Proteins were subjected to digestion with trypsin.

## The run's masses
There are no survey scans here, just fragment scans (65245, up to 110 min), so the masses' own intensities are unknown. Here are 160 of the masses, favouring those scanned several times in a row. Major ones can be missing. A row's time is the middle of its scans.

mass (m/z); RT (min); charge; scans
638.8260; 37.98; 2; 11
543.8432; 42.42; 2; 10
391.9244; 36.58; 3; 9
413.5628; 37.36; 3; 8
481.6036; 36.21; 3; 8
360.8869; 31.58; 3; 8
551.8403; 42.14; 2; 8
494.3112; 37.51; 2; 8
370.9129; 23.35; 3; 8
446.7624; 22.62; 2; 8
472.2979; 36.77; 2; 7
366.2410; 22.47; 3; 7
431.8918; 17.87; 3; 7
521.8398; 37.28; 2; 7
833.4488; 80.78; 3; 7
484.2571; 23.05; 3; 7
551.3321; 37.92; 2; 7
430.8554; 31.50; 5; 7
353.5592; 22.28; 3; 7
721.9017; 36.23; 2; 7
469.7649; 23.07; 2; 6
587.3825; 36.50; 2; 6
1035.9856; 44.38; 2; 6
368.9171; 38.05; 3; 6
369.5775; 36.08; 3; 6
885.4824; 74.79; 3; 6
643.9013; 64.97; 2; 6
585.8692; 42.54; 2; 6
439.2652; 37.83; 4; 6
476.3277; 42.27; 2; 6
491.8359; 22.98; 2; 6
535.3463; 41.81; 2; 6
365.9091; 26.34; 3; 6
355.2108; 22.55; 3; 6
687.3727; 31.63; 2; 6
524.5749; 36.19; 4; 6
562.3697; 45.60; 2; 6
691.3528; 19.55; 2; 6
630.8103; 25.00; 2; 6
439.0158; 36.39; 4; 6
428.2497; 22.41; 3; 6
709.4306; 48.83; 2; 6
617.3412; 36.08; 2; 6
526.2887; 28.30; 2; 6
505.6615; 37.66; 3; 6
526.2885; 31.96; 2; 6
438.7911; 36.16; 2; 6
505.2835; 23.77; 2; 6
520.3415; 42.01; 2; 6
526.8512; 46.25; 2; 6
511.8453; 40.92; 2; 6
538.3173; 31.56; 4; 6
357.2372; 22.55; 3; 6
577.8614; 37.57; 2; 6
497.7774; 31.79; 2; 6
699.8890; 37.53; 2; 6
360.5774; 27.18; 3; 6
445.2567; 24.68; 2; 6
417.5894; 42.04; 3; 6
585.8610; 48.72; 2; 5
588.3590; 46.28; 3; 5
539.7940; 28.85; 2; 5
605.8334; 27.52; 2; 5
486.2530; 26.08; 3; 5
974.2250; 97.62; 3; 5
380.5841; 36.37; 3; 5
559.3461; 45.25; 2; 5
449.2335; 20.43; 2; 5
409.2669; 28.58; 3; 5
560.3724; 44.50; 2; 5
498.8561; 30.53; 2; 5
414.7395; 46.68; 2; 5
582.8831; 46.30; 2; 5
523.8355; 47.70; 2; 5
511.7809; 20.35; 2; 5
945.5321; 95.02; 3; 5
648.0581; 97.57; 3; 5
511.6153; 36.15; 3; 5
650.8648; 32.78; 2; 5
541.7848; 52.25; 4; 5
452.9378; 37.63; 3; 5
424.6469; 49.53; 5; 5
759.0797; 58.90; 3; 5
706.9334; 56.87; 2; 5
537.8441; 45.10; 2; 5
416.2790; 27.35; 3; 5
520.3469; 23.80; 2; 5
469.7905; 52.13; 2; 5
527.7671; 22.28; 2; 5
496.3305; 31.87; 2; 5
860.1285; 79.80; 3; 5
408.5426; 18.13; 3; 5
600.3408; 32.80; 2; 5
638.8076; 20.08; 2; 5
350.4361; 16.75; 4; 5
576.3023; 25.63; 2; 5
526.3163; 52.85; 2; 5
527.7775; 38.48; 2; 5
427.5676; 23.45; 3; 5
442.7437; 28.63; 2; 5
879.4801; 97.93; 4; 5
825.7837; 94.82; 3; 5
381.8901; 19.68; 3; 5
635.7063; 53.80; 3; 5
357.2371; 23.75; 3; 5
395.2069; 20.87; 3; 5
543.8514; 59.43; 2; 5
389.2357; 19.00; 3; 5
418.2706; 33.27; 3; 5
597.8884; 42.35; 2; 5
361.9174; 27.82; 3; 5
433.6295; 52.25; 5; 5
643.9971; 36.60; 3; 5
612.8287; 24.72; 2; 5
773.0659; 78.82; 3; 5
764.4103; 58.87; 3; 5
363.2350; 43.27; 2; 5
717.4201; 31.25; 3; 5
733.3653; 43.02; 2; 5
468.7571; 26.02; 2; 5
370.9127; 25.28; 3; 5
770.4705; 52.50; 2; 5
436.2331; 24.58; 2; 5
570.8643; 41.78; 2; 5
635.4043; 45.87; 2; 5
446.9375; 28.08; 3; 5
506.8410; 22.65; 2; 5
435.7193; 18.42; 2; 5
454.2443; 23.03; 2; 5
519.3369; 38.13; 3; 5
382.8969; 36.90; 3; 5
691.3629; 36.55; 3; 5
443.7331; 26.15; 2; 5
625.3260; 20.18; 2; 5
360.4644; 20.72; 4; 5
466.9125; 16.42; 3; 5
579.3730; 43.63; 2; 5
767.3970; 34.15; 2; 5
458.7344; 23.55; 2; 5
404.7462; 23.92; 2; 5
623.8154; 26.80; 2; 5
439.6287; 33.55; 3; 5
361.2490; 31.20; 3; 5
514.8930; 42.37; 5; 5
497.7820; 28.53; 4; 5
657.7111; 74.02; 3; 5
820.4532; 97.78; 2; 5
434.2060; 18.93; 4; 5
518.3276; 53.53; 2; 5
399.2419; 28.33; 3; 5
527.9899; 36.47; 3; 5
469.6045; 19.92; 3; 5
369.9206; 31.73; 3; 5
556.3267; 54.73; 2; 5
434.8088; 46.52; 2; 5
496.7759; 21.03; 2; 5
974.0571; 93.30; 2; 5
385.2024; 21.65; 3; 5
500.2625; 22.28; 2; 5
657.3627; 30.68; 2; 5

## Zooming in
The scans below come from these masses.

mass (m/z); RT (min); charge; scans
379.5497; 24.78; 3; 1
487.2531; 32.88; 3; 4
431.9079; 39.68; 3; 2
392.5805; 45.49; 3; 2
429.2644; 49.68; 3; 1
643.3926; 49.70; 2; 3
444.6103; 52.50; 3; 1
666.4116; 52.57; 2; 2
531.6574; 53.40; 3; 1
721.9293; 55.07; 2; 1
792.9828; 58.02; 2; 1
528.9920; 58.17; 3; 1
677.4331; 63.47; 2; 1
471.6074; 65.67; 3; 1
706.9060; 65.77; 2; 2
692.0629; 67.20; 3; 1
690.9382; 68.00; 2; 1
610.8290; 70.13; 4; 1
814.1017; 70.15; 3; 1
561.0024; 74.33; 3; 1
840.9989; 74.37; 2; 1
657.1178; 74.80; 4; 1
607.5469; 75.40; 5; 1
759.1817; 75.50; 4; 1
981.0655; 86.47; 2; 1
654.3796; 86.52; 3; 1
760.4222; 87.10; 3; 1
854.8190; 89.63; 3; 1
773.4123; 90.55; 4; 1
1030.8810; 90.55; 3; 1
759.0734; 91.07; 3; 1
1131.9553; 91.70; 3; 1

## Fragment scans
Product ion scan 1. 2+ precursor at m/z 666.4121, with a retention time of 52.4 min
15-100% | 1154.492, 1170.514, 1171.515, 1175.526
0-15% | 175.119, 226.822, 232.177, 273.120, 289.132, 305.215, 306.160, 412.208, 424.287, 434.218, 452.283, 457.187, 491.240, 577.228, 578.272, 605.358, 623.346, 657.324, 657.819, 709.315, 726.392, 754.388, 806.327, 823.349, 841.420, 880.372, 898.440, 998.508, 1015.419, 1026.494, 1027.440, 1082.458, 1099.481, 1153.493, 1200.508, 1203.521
Fragment annotation: whole tag 305.215; b4 605.358
Suggested sequence: [TMTpro]-GAATLYK[TMTpro]
Probability: 0.60
Competing matches: anything else, 0.40
Probable second peptide in the scan: [TMTpro]-FGNMSGQMR/2 at m/z 666.33, with y1 175.119; y2 306.160; y3 434.218; y4 491.240; y5 578.272; b3 623.346; y6 709.315; b4 754.388; y7 823.349; b5 841.420; y8 880.372; b6 898.440; b7 1026.494

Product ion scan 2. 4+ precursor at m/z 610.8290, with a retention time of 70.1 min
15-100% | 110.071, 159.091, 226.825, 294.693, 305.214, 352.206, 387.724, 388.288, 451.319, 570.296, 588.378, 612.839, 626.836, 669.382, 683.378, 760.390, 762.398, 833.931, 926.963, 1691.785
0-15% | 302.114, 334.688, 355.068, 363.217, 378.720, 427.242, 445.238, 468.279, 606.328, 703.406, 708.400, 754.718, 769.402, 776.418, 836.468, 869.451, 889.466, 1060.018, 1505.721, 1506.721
Fragment annotation: imm(H) 110.071; imm(W) 159.091; y2^2 294.693; int. WD 302.114; whole tag 305.214; y3^2 352.206; b3^2 363.217; y4-H2O^2 378.720; y4^2 387.724; y5^2 445.238; y1 451.319; b1 468.279; b7^2 570.296; y2 588.378; precursor-H2O^4 606.328; b8^2 626.836; b9^2 683.378; y3 703.406; b3-NH3 708.400; b10^2 776.418; b11^2 833.931; b12^2 869.451; y5 889.466; b13^2 926.963
Suggested sequence: [TMTpro]-YTRPEMGLLWDADHK[TMTpro]
Probability: 0.99
Competing matches: none in contention

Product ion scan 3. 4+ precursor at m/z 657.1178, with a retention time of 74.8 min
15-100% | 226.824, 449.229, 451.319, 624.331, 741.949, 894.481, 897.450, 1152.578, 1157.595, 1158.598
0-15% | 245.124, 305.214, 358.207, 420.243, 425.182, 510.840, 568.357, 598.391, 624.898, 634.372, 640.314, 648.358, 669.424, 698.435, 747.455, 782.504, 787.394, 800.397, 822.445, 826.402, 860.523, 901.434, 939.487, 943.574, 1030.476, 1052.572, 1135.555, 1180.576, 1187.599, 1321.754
Fragment annotation: whole tag 305.214; y1 451.319; y3^2 510.840; y4^2 568.357; b3 624.331; y5^2 624.898; y6^2 698.435; y7^2 741.949; b4 787.394; b5 901.434; b6 1030.476
Suggested sequence: [TMTpro]-FDGYNEISFLDHK[TMTpro]K[TMTpro]
Probability: 0.98
Competing matches: none in contention
Probable second peptide in the scan: [TMTpro]-DYGWILSR/2 at m/z 657.36, with b4 826.402; y7 894.481; b5 939.487; b6 1052.572

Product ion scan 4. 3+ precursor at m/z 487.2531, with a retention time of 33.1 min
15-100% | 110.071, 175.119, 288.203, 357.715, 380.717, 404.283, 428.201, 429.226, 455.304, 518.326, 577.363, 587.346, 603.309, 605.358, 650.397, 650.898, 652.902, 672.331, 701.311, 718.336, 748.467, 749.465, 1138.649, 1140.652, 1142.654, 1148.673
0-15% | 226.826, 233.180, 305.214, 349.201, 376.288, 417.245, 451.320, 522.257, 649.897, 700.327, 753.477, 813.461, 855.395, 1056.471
Fragment annotation: imm(H) 110.071; y1 175.119; y2 288.203; whole tag 305.214; a1 376.288; b1 404.283; y3 417.245; y7^2 428.201; b5^2 429.226; b2 518.326; b7^2 522.257; a3 577.363; b3-H2O 587.346; y5 603.309; b3 605.358; y6-H2O 700.327; y6-NH3 701.311; y6 718.336; y7 855.395; y9 1056.471
Suggested sequence: [TMTpro]-VNSHN[Deamidated]GEELR
Probability: 0.99
Competing matches: none in contention

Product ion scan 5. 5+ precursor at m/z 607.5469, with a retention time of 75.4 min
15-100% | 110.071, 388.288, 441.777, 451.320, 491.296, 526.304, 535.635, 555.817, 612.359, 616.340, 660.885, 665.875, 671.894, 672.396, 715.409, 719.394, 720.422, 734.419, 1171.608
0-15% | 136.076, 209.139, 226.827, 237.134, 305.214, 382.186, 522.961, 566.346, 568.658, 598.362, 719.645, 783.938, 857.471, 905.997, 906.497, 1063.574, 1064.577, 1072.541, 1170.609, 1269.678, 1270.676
Fragment annotation: imm(H) 110.071; imm(Y) 136.076; int. HV-CO 209.139; y3^3 226.827; int. HV 237.134; whole tag 305.214; int. PFH 382.186; y5^2 441.777; b3^2 491.296; y11^3 522.961; b8^3 535.635; b4^2 555.817; b9^3 568.658; b5^2 612.359; y8^2 616.340; b6^2 660.885; y9^2 665.875; y10^2 715.409; b7^2 734.419; y11^2 783.938; y12^2 857.471; y13^2 905.997; y13^2 iso1 906.497
Suggested sequence: [TMTpro]-K[TMTpro]EDELPFHVVAYDFGAK[TMTpro]R
Probability: 0.99
Competing matches: none in contention

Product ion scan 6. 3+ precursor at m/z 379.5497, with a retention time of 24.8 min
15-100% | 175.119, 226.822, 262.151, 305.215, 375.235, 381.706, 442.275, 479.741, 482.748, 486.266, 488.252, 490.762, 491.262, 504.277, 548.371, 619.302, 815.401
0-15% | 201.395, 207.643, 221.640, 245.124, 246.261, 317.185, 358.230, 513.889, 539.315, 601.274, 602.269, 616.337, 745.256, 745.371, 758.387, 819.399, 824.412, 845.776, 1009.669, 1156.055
Fragment annotation: y1 175.119; y2-NH3 245.124; y2 262.151; whole tag 305.215; b3^2 317.185; y3 375.235; b4^2 381.706; y4-H2O 486.266; y4 504.277; b3-NH3 616.337; y5 619.302; b4-NH3 745.371
Suggested sequence: [TMTpro]-GRDELSR
Probability: 0.99
Competing matches: none in contention

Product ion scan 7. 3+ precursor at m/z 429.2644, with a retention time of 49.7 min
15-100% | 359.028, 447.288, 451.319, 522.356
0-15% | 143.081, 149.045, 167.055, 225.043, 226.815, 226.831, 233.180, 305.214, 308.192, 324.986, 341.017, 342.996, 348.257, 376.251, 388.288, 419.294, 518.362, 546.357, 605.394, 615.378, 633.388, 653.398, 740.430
Fragment annotation: whole tag 305.214; a1 348.257; b1 376.251; a2 419.294; b2 447.288; y1 451.319; a3 518.362; y2 522.356; b3 546.357; a4 605.394; b4-H2O 615.378; b4 633.388; y3 653.398; y4 740.430
Suggested sequence: [TMTpro]-AAVSMAK[TMTpro]
Probability: 0.99
Competing matches: none in contention

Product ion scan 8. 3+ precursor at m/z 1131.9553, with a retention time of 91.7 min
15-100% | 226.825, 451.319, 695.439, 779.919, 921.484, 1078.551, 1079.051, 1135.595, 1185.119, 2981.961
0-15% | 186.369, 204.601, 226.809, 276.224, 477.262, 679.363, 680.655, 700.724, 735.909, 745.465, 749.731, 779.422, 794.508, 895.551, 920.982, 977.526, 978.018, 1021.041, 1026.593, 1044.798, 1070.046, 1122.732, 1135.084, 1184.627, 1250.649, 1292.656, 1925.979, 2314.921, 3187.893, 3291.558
Fragment annotation: y1 451.319; b2 477.262; b7^2 679.363; y3 695.439; b8^2 735.909; b9^2 779.422; b9^2 iso1 779.919; y4 794.508; y5 895.551; b12^2 920.982; b12^2 iso1 921.484; b13^2 977.526; b14^2 1021.041; y6 1026.593; b15-NH3^2 1070.046; b15^2 1078.551; b15^2 iso1 1079.051; b16^2 1135.084; b16^2 iso1 1135.595; b17^2 1184.627; b17^2 iso1 1185.119
Suggested sequence: [TMTpro]-GDGEFK[TMTpro]DISPADLSDLVMTVPFK[TMTpro]
Probability: 0.99
Competing matches: none in contention

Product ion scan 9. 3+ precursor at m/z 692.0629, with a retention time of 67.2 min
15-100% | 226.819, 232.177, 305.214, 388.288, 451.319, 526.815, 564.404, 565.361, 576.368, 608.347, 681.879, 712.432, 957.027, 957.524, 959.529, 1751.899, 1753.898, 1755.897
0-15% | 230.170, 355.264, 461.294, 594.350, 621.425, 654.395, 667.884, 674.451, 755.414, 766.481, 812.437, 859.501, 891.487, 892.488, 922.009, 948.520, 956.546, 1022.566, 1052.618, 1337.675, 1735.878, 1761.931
Fragment annotation: whole tag 305.214; y1 451.319; b4^2 526.815; y2 565.361; b5^2 608.347; b6^2 681.879; y3 712.432; b7^2 755.414; b8^2 812.437; y4 859.501; y5 1022.566; b4 1052.618; y8 1337.675
Suggested sequence: [TMTpro]-K[TMTpro]AEDYFFNK[TMTpro]
Probability: 0.99
Competing matches: none in contention

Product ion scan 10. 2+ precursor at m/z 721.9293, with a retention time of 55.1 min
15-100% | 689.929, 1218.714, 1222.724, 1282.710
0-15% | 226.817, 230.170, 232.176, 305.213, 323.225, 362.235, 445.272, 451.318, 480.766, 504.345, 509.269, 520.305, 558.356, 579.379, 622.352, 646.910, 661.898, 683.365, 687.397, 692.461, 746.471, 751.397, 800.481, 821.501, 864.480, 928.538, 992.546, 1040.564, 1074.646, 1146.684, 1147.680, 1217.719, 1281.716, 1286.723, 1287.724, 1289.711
Fragment annotation: whole tag 305.213; b1 362.235; b2-CH4SO 445.272; y1 451.318; b2 509.269; b3-CH4SO 558.356; y2 579.379; b3 622.352; b4-CH4SO 687.397; precursor-CH4SO^2 689.929; y3 692.461; b4 751.397; b5-CH4SO 800.481; y4 821.501; b5 864.480; b6-CH4SO 928.538; b6 992.546
Suggested sequence: [TMTpro]-GM[Oxidation]IELQK[TMTpro]
Probability: 0.99
Competing matches: none in contention

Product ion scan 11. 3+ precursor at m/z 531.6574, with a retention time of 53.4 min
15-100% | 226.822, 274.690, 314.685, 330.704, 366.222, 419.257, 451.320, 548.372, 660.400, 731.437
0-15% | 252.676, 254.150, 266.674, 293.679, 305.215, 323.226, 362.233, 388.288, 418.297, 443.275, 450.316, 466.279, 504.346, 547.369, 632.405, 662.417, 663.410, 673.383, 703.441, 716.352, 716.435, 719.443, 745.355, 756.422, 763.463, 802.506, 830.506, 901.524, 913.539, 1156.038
Fragment annotation: y2^2 274.690; whole tag 305.215; b1 362.233; b2 419.257; y1 451.320; a3 504.346; y2 548.372; a4 632.405; b4 660.400; y3 662.417; a5 703.441; b5 731.437; y4 763.463; a6 802.506; b6 830.506; b7-H2O 913.539
Suggested sequence: [TMTpro]-GGLQAVTNPK[TMTpro]
Probability: 0.99
Competing matches: none in contention

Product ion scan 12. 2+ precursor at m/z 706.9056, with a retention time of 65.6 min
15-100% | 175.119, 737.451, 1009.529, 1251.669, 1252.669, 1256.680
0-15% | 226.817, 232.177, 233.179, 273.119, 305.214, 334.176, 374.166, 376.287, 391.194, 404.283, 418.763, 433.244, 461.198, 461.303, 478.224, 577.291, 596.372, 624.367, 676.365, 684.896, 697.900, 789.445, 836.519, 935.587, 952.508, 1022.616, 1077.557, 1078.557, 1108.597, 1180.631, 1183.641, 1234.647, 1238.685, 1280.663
Fragment annotation: y1 175.119; y2-NH3 273.119; whole tag 305.214; int. GYL 334.176; y3-NH3 374.166; a1 376.287; y3 391.194; b1 404.283; int. GYLV 433.244; y4-NH3 461.198; b2 461.303; y4 478.224; y5 577.291; a3 596.372; b3 624.367; y6 676.365; precursor-H2O^2 697.900; b4 737.451; y7 789.445; b5 836.519; b6 935.587; y8 952.508; y9 1009.529; b7 1022.616; b9 1238.685
Suggested sequence: [TMTpro]-VGYLVVSTDR
Probability: 0.99
Competing matches: none in contention

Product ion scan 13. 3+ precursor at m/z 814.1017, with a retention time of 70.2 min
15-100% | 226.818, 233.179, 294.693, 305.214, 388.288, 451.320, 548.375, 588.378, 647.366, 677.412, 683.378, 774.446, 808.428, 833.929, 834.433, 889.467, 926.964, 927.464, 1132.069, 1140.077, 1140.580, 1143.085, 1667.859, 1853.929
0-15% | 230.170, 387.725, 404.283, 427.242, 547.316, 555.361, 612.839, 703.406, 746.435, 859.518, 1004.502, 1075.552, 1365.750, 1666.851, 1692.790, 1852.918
Same neutral mass as scan 2, in a different charge state and at about the same time. Recurring here: scan 2's b11^2, b13^2, y1, y2, y2^2, y3, y4^2 and y5.
Fragment annotation: y2^2 294.693; whole tag 305.214; y4^2 387.725; y1 451.320; y2 588.378; b9^2 683.378; y3 703.406; y4 774.446; precursor-NH3^3 808.428; b11^2 833.929; b11^2 iso1 834.433; y5 889.467; b13^2 926.964; b13^2 iso1 927.464; y6 1075.552; b9 1365.750; b11 1666.851; b11 iso1 1667.859; b13 1852.918; b13 iso1 1853.929
Suggested sequence: [TMTpro]-YTRPEMGLLWDADHK[TMTpro]
Probability: 0.90
Competing matches: none in contention
Probable second peptide in the scan: [TMTpro]-AGVDVLGISTDK[TMTpro]PEK[TMTpro]/3 at m/z 814.49, with b4 647.366; y3 677.412; b5 746.435; b6 859.518

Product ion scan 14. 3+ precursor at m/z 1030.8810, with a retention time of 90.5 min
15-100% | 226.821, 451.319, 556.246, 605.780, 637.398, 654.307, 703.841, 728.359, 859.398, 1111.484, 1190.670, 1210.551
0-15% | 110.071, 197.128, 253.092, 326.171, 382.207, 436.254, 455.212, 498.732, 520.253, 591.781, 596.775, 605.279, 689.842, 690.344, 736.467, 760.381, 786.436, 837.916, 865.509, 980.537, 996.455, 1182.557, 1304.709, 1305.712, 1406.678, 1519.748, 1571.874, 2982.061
Fragment annotation: imm(H) 110.071; int. VP 197.128; int. HD 253.092; int. PLD 326.171; int. PGLN 382.207; b1 436.254; y1 451.319; int. PLDE 455.212; b5^2 498.732; b6^2 556.246; b7-H2O^2 596.775; b7^2 605.780; y2 637.398; b8^2 654.307; b9^2 703.841; b3 728.359; y3 736.467; b10^2 760.381; y11^2 786.436; b4 859.398; y4 865.509; y5 980.537; b5 996.455; b6 1111.484; a7 1182.557; y7 1190.670; b7 1210.551; y8 1304.709; y8 iso1 1305.712; b9 1406.678; b10 1519.748; y11 1571.874
Suggested sequence: [TMTpro]-MYEMHDVPVLPGLNPLDEVWK[TMTpro]
Probability: 0.99
Competing matches: none in contention

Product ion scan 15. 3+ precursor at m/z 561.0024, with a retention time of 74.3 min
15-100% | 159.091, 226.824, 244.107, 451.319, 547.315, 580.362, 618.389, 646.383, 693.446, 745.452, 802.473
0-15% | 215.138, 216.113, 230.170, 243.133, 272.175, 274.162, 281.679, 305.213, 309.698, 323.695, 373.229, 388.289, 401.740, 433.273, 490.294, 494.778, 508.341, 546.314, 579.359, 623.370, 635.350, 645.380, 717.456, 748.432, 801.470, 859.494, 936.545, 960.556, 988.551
Fragment annotation: imm(W) 159.091; int. IE-CO 215.138; int. GW-CO 216.113; int. IE 243.133; int. GW 244.107; y2-H2O^2 281.679; whole tag 305.213; b1 433.273; y1 451.319; b2 490.294; b3 547.315; y2 580.362; a4 618.389; b4 646.383; y3 693.446; a5 717.456; b5 745.452; b6 802.473; y5 936.545; a7 960.556; b7 988.551
Suggested sequence: [TMTpro]-QGGVVGWIEK[TMTpro]
Probability: 0.99
Competing matches: none in contention

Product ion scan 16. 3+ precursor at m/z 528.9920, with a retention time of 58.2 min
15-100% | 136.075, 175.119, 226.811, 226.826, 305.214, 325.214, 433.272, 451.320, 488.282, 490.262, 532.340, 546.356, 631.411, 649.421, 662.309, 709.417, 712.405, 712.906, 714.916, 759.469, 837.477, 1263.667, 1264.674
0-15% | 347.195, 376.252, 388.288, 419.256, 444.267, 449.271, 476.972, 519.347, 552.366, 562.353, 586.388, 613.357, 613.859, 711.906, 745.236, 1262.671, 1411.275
Fragment annotation: imm(Y) 136.075; whole tag 305.214; y3^2 325.214; b1 433.272; y1 451.320; b2 546.356; y2 552.366; y3-H2O 631.411; y3 649.421; b3 709.417; b4 837.477
Suggested sequence: [TMTpro]-QIYQVPTK[TMTpro]
Probability: 0.99
Competing matches: none in contention

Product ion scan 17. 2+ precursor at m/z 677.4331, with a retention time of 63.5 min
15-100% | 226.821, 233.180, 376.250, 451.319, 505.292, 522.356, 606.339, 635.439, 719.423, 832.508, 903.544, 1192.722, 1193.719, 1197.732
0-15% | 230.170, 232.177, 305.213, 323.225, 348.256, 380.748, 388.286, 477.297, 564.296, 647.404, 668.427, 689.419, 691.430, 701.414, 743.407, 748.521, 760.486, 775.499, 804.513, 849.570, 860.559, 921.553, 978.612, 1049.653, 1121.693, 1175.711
Fragment annotation: whole tag 305.213; a1 348.256; b1 376.250; y1 451.319; a2 477.297; b2 505.292; y2 522.356; b3 606.339; y3 635.439; precursor-H2O^2 668.427; a4 691.430; b4-H2O 701.414; b4 719.423; y4 748.521; a5 804.513; b5 832.508; y5 849.570; b6 903.544; y6 978.612
Suggested sequence: [TMTpro]-AETLLAK[TMTpro]
Probability: 0.99
Competing matches: none in contention

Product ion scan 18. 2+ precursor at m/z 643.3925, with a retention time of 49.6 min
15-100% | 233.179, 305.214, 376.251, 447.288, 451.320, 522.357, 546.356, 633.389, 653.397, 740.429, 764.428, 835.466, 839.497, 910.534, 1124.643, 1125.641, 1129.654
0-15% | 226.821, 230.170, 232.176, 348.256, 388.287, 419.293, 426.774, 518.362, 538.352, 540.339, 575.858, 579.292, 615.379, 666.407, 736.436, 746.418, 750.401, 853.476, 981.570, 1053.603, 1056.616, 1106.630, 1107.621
The same neutral mass as scan 7, in a different charge state and at about the same time. Shared peaks include that scan's b1, b2, b3, b4, y1, y2, y3 and y4.
Fragment annotation: whole tag 305.214; a1 348.256; b1 376.251; a2 419.293; b2 447.288; y1 451.320; a3 518.362; y2 522.357; b3 546.356; b4-H2O 615.379; b4 633.389; y3 653.397; a5 736.436; y4 740.429; b5-H2O 746.418; b5 764.428; b6 835.466; y5 839.497; y6 910.534
Suggested sequence: [TMTpro]-AAVSMAK[TMTpro]
Probability: 0.99
Competing matches: none in contention

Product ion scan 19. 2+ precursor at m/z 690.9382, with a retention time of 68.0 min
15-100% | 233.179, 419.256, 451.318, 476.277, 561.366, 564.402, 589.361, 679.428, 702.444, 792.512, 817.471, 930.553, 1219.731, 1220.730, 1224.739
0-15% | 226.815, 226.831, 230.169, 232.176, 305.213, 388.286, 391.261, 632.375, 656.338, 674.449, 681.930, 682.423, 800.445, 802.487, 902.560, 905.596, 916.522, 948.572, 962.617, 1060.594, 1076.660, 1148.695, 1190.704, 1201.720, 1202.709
Fragment annotation: whole tag 305.213; a1 391.261; b1 419.256; y1 451.318; b2 476.277; a3 561.366; y2 564.402; b3 589.361; a4 674.449; y3 679.428; precursor-H2O^2 681.930; precursor-NH3^2 682.423; b4 702.444; y4 792.512; b5-NH3 800.445; b5 817.471; a6 902.560; y5 905.596; b6 930.553; y6 962.617
Suggested sequence: [TMTpro]-NGIIDLK[TMTpro]
Probability: 0.99
Competing matches: none in contention

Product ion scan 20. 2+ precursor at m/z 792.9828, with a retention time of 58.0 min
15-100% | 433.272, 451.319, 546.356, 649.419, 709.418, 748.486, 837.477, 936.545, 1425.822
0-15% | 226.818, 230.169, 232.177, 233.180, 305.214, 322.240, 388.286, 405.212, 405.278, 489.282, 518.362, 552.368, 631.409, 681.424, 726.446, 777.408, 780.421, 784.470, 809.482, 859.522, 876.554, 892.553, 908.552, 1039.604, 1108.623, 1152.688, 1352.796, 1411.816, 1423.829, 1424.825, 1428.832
The same neutral mass as scan 16, at another charge and at about the same time. Recurring here: scan 16's b1, b2, b3, b4, y1, y2 and y3.
Fragment annotation: whole tag 305.214; int. IYQ 405.212; a1 405.278; b1 433.272; y1 451.319; a2 518.362; b2 546.356; y2 552.368; y3-H2O 631.409; y3 649.419; a3 681.424; b3 709.418; y4 748.486; precursor-NH3^2 784.470; a4 809.482; b4 837.477; y5-NH3 859.522; a5 908.552; b5 936.545; y6 1039.604; y7 1152.688
Suggested sequence: [TMTpro]-QIYQVPTK[TMTpro]
Probability: 0.99
Competing matches: none in contention

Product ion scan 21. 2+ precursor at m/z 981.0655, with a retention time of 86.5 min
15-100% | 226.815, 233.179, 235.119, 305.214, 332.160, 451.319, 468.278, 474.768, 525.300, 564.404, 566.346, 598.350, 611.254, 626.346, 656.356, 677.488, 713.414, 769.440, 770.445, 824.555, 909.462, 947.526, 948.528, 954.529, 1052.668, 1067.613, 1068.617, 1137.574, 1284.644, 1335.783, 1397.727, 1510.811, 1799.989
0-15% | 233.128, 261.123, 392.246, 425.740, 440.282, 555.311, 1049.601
Fragment annotation: whole tag 305.214; a1 440.282; y1 451.319; b1 468.278; b2 525.300; y2 564.404; a3 598.350; b3 626.346; y3 677.488; y4 824.555; b6 909.462; y6 1052.668; b8 1137.574; b9 1284.644; y9 1335.783; b10 1397.727; b11 1510.811
Suggested sequence: [TMTpro]-YGTPADIDFLIK[TMTpro]
Probability: 0.99
Competing matches: none in contention

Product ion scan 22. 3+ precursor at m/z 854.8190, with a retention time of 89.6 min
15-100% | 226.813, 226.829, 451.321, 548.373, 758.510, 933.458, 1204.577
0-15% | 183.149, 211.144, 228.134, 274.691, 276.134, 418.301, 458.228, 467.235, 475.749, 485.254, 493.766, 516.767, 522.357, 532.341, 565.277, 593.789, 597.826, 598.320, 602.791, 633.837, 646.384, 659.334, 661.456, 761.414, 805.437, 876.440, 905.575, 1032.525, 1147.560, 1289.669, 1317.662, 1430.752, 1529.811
Fragment annotation: int. PL-CO 183.149; int. PL 211.144; int. VQ 228.134; y2^2 274.691; int. QF 276.134; b1 418.301; y1 451.321; b2 532.341; y2 548.373; b3 646.384; y3 661.456; y4 758.510; b4 761.414; b5 876.440; y5 905.575; b6 933.458; b7 1032.525; b8 1147.560; b9 1204.577; a10 1289.669; b10 1317.662; b11 1430.752; b12 1529.811
Suggested sequence: [TMTpro]-LNNDN[Deamidated]GVDGILVQFPLPK[TMTpro]
Probability: 0.99
Competing matches: none in contention

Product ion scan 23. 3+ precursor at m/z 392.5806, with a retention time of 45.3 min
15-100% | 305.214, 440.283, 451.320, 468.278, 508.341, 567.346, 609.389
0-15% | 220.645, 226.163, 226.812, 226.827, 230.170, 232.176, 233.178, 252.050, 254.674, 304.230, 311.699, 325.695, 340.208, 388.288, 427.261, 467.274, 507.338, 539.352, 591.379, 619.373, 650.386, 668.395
Fragment annotation: y1^2 226.163; y2^2 254.674; whole tag 305.214; y1 451.320; y2 508.341; a5 539.352; b5 567.346; y3-H2O 591.379; y3 609.389; b6-H2O 650.386; b6 668.395
Suggested sequence: [Acetyl]-ILGLQTGK[TMTpro]
Probability: 0.80
Competing matches: anything else, 0.20

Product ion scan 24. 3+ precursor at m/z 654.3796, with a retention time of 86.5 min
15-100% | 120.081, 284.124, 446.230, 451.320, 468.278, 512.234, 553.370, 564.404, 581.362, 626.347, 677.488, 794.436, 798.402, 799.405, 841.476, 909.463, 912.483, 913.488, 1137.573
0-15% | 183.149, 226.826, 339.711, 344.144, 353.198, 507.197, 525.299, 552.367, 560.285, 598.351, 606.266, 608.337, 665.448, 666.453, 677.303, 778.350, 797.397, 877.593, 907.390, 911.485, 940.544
The same neutral mass as scan 21, in a different charge state and at about the same time. Recurring here: scan 21's b1, b2, b3, b6, b8, y1, y2 and y3.
Fragment annotation: imm(F) 120.081; int. PAD 284.124; int. DID 344.144; y1 451.320; b1 468.278; int. PADID 512.234; b2 525.299; y2 564.404; a3 598.351; b3-H2O 608.337; b3 626.347; y3 677.488; b5 794.436; b6 909.463; b8 1137.573
Suggested sequence: [TMTpro]-YGTPADIDFLIK[TMTpro]
Probability: 0.99
Competing matches: none in contention
Probable second peptide in the scan: [TMTpro]-YIPYVIETAVGC[Carbamidomethyl]DR/3 at m/z 654.01, with y4 507.197; b2 581.362; y5 606.266; y6 677.303; y7 778.350; b4 841.476; y8 907.390; b5 940.544

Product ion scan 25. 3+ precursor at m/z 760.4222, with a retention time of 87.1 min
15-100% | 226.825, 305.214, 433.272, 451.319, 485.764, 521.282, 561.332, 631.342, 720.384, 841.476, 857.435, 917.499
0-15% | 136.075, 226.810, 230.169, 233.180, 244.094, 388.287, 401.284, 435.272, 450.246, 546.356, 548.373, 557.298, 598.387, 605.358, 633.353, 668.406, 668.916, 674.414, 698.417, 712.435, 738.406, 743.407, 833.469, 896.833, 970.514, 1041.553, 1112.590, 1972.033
Fragment annotation: imm(Y) 136.075; whole tag 305.214; y1 451.319; y2 598.387; b2 631.342; y3 712.435; y4 841.476; b4 857.435; b5 970.514; b6 1041.553; b7 1112.590
Suggested sequence: [TMTpro]-YYPELAALNVENFK[TMTpro]
Probability: 0.99
Competing matches: none in contention

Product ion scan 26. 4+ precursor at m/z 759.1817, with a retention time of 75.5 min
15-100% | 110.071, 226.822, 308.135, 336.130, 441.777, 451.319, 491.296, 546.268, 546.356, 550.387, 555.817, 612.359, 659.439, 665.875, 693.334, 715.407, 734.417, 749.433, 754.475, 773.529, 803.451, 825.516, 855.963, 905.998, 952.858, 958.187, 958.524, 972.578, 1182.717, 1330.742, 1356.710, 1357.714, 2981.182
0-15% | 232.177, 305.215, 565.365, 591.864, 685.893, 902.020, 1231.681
Same neutral mass as scan 5, at another charge and at about the same time. Shared peaks include that scan's b4^2, b5^2, b7^2, y3^3, y5^2, y9^2, y10^2 and y13^2.
Fragment annotation: imm(H) 110.071; y3^3 226.822; whole tag 305.215; y5^2 441.777; b3^2 491.296; b4^2 555.817; b5^2 612.359; y9^2 665.875; y10^2 715.407; b7^2 734.417; b10^2 902.020; y13^2 905.998; y8 1231.681; y9 1330.742
Suggested sequence: [TMTpro]-K[TMTpro]EDELPFHVVAYDFGAK[TMTpro]R
Probability: 0.99
Competing matches: none in contention

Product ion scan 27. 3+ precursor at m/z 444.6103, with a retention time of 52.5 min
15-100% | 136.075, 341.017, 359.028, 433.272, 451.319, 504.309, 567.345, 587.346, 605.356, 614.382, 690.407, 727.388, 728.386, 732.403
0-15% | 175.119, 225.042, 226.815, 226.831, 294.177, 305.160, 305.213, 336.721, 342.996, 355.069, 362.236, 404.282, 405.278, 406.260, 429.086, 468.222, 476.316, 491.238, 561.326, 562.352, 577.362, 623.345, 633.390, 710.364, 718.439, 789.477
Fragment annotation: imm(Y) 136.075; whole tag 305.213; b1 362.236; a2 405.278; b2 433.272; y1 451.319; a3 476.316; b3 504.309; a4 577.362; b4-H2O 587.346; b4 605.356; y2 614.382; b5 718.439
Suggested sequence: [TMTpro]-GAATLYK[TMTpro]
Probability: 0.99
Competing matches: none in contention

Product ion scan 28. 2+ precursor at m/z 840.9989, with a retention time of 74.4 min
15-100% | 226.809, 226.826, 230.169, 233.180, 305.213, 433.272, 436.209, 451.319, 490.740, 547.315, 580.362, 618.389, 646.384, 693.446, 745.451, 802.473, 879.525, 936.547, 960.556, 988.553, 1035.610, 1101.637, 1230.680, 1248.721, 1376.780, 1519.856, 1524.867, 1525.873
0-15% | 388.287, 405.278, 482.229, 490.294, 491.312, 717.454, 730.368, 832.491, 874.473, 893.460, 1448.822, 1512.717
The same neutral mass as scan 15, in a different charge state and at about the same time. Recurring here: scan 15's b4, b5, b6, b7, y1, y2, y3 and y5.
Fragment annotation: whole tag 305.213; a1 405.278; b1 433.272; y1 451.319; b2 490.294; b3 547.315; y2 580.362; a4 618.389; b4 646.384; y3 693.446; a5 717.454; b5 745.451; b6 802.473; precursor-NH3^2 832.491; y4 879.525; y5 936.547; a7 960.556; b7 988.553; y6 1035.610; b8 1101.637; b9 1230.680; y9 1248.721
Suggested sequence: [TMTpro]-QGGVVGWIEK[TMTpro]
Probability: 0.99
Competing matches: none in contention

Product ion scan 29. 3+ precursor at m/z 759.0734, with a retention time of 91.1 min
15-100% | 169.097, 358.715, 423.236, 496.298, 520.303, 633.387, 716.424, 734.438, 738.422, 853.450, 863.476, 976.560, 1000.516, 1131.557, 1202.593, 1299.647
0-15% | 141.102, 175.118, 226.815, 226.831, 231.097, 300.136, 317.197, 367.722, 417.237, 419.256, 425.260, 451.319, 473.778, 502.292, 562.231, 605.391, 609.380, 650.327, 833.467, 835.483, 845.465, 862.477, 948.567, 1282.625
Fragment annotation: int. PA-CO 141.102; int. PA 169.097; y1 175.118; int. TE 231.097; int. PAM 300.136; b1 419.256; y3 425.260; y4 496.298; b2-H2O 502.292; b2 520.303; int. PAMFD 562.231; a3 605.391; y5 609.380; b3 633.387; y11^2 650.327; b4-H2O 716.424; b4 734.438; y6 738.422; a5 835.483; b5-H2O 845.465; y7 853.450; b5 863.476; a6 948.567; b6 976.560; y8 1000.516; y9 1131.557; y10 1202.593; y11-NH3 1282.625; y11 1299.647
Suggested sequence: [TMTpro]-NTITELPAMFDELAHIR
Probability: 0.99
Competing matches: none in contention

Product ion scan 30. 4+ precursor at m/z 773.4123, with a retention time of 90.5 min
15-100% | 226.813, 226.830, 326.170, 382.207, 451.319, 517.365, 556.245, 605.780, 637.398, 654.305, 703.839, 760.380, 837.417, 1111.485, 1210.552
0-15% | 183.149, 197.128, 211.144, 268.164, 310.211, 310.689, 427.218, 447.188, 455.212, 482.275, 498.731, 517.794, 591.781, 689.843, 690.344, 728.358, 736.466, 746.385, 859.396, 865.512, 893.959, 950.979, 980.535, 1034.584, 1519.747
The same neutral mass as scan 14, at another charge and at about the same time. Shared peaks include scan 14's b9^2, b10, b10^2, y1, y2, y3, y4 and y5.
Fragment annotation: int. LP-CO 183.149; int. VP 197.128; int. LP 211.144; int. LPG 268.164; int. PVL 310.211; y2-NH3^2 310.689; int. PLD 326.170; int. PGLN 382.207; y1 451.319; int. PLDE 455.212; b5^2 498.731; b6^2 556.245; b7^2 605.780; y2 637.398; b8^2 654.305; b9^2 703.839; b3 728.358; y3 736.466; b10^2 760.380; b12^2 837.417; b4 859.396; y4 865.512; b13^2 893.959; b14^2 950.979; y5 980.535; b6 1111.485; b7 1210.552; b10 1519.747
Suggested sequence: [TMTpro]-MYEMHDVPVLPGLNPLDEVWK[TMTpro]
Probability: 0.99
Competing matches: none in contention

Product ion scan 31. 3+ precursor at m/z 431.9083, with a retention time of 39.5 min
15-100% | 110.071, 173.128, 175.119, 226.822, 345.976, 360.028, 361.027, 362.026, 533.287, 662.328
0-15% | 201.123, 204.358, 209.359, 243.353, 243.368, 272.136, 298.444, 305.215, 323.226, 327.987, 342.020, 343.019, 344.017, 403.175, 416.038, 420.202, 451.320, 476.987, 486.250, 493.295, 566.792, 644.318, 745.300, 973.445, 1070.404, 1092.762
Fragment annotation: no assignments
Suggested sequence: unidentified

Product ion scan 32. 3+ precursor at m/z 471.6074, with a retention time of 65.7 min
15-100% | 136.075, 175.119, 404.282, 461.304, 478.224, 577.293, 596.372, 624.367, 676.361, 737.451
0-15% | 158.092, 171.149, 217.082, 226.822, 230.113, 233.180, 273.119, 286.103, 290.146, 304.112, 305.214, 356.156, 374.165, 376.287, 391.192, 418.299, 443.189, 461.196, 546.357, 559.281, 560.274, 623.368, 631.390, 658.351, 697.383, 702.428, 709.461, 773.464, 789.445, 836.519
Same neutral mass as scan 12, in a different charge state and at about the same time. Recurring here: scan 12's b4, b5, y1, y3, y4, y5, y6 and y7.
Fragment annotation: imm(Y) 136.075; y1-NH3 158.092; y1 175.119; int. TD 217.082; y2-NH3 273.119; int. STD-H2O 286.103; y2 290.146; int. STD 304.112; whole tag 305.214; y3-NH3 374.165; a1 376.287; y3 391.192; b1 404.282; y4-NH3 461.196; b2 461.304; y4 478.224; y5-H2O 559.281; y5 577.293; a3 596.372; b3 624.367; y6-H2O 658.351; y6 676.361; b4 737.451; y7 789.445; b5 836.519
Suggested sequence: [TMTpro]-VGYLVVSTDR
Probability: 0.99
Competing matches: none in contention

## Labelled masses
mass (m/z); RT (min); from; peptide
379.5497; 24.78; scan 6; [TMTpro]-GRDELSR
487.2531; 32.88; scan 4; [TMTpro]-VNSHN[Deamidated]GEELR
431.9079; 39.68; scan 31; not assigned
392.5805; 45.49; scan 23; [Acetyl]-ILGLQTGK[TMTpro] (uncertain)
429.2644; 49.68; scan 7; [TMTpro]-AAVSMAK[TMTpro]
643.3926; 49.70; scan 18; [TMTpro]-AAVSMAK[TMTpro]
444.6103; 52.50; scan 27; [TMTpro]-GAATLYK[TMTpro]
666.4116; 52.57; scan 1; [TMTpro]-GAATLYK[TMTpro] (uncertain)
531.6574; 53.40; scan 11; [TMTpro]-GGLQAVTNPK[TMTpro]
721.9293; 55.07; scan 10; [TMTpro]-GM[Oxidation]IELQK[TMTpro]
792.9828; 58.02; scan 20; [TMTpro]-QIYQVPTK[TMTpro]
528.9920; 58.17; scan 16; [TMTpro]-QIYQVPTK[TMTpro]
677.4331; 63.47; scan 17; [TMTpro]-AETLLAK[TMTpro]
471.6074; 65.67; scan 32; [TMTpro]-VGYLVVSTDR
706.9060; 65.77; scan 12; [TMTpro]-VGYLVVSTDR
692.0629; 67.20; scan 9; [TMTpro]-K[TMTpro]AEDYFFNK[TMTpro]
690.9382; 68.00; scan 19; [TMTpro]-NGIIDLK[TMTpro]
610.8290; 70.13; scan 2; [TMTpro]-YTRPEMGLLWDADHK[TMTpro]
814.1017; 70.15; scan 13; [TMTpro]-YTRPEMGLLWDADHK[TMTpro]
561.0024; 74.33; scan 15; [TMTpro]-QGGVVGWIEK[TMTpro]
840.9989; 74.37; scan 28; [TMTpro]-QGGVVGWIEK[TMTpro]
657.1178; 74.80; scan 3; [TMTpro]-FDGYNEISFLDHK[TMTpro]K[TMTpro]
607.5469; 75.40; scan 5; [TMTpro]-K[TMTpro]EDELPFHVVAYDFGAK[TMTpro]R
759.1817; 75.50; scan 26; [TMTpro]-K[TMTpro]EDELPFHVVAYDFGAK[TMTpro]R
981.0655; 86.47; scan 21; [TMTpro]-YGTPADIDFLIK[TMTpro]
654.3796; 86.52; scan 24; [TMTpro]-YGTPADIDFLIK[TMTpro]
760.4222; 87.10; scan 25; [TMTpro]-YYPELAALNVENFK[TMTpro]
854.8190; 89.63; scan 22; [TMTpro]-LNNDN[Deamidated]GVDGILVQFPLPK[TMTpro]
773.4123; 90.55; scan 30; [TMTpro]-MYEMHDVPVLPGLNPLDEVWK[TMTpro]
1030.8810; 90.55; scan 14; [TMTpro]-MYEMHDVPVLPGLNPLDEVWK[TMTpro]
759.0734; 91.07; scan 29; [TMTpro]-NTITELPAMFDELAHIR
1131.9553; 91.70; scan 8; [TMTpro]-GDGEFK[TMTpro]DISPADLSDLVMTVPFK[TMTpro]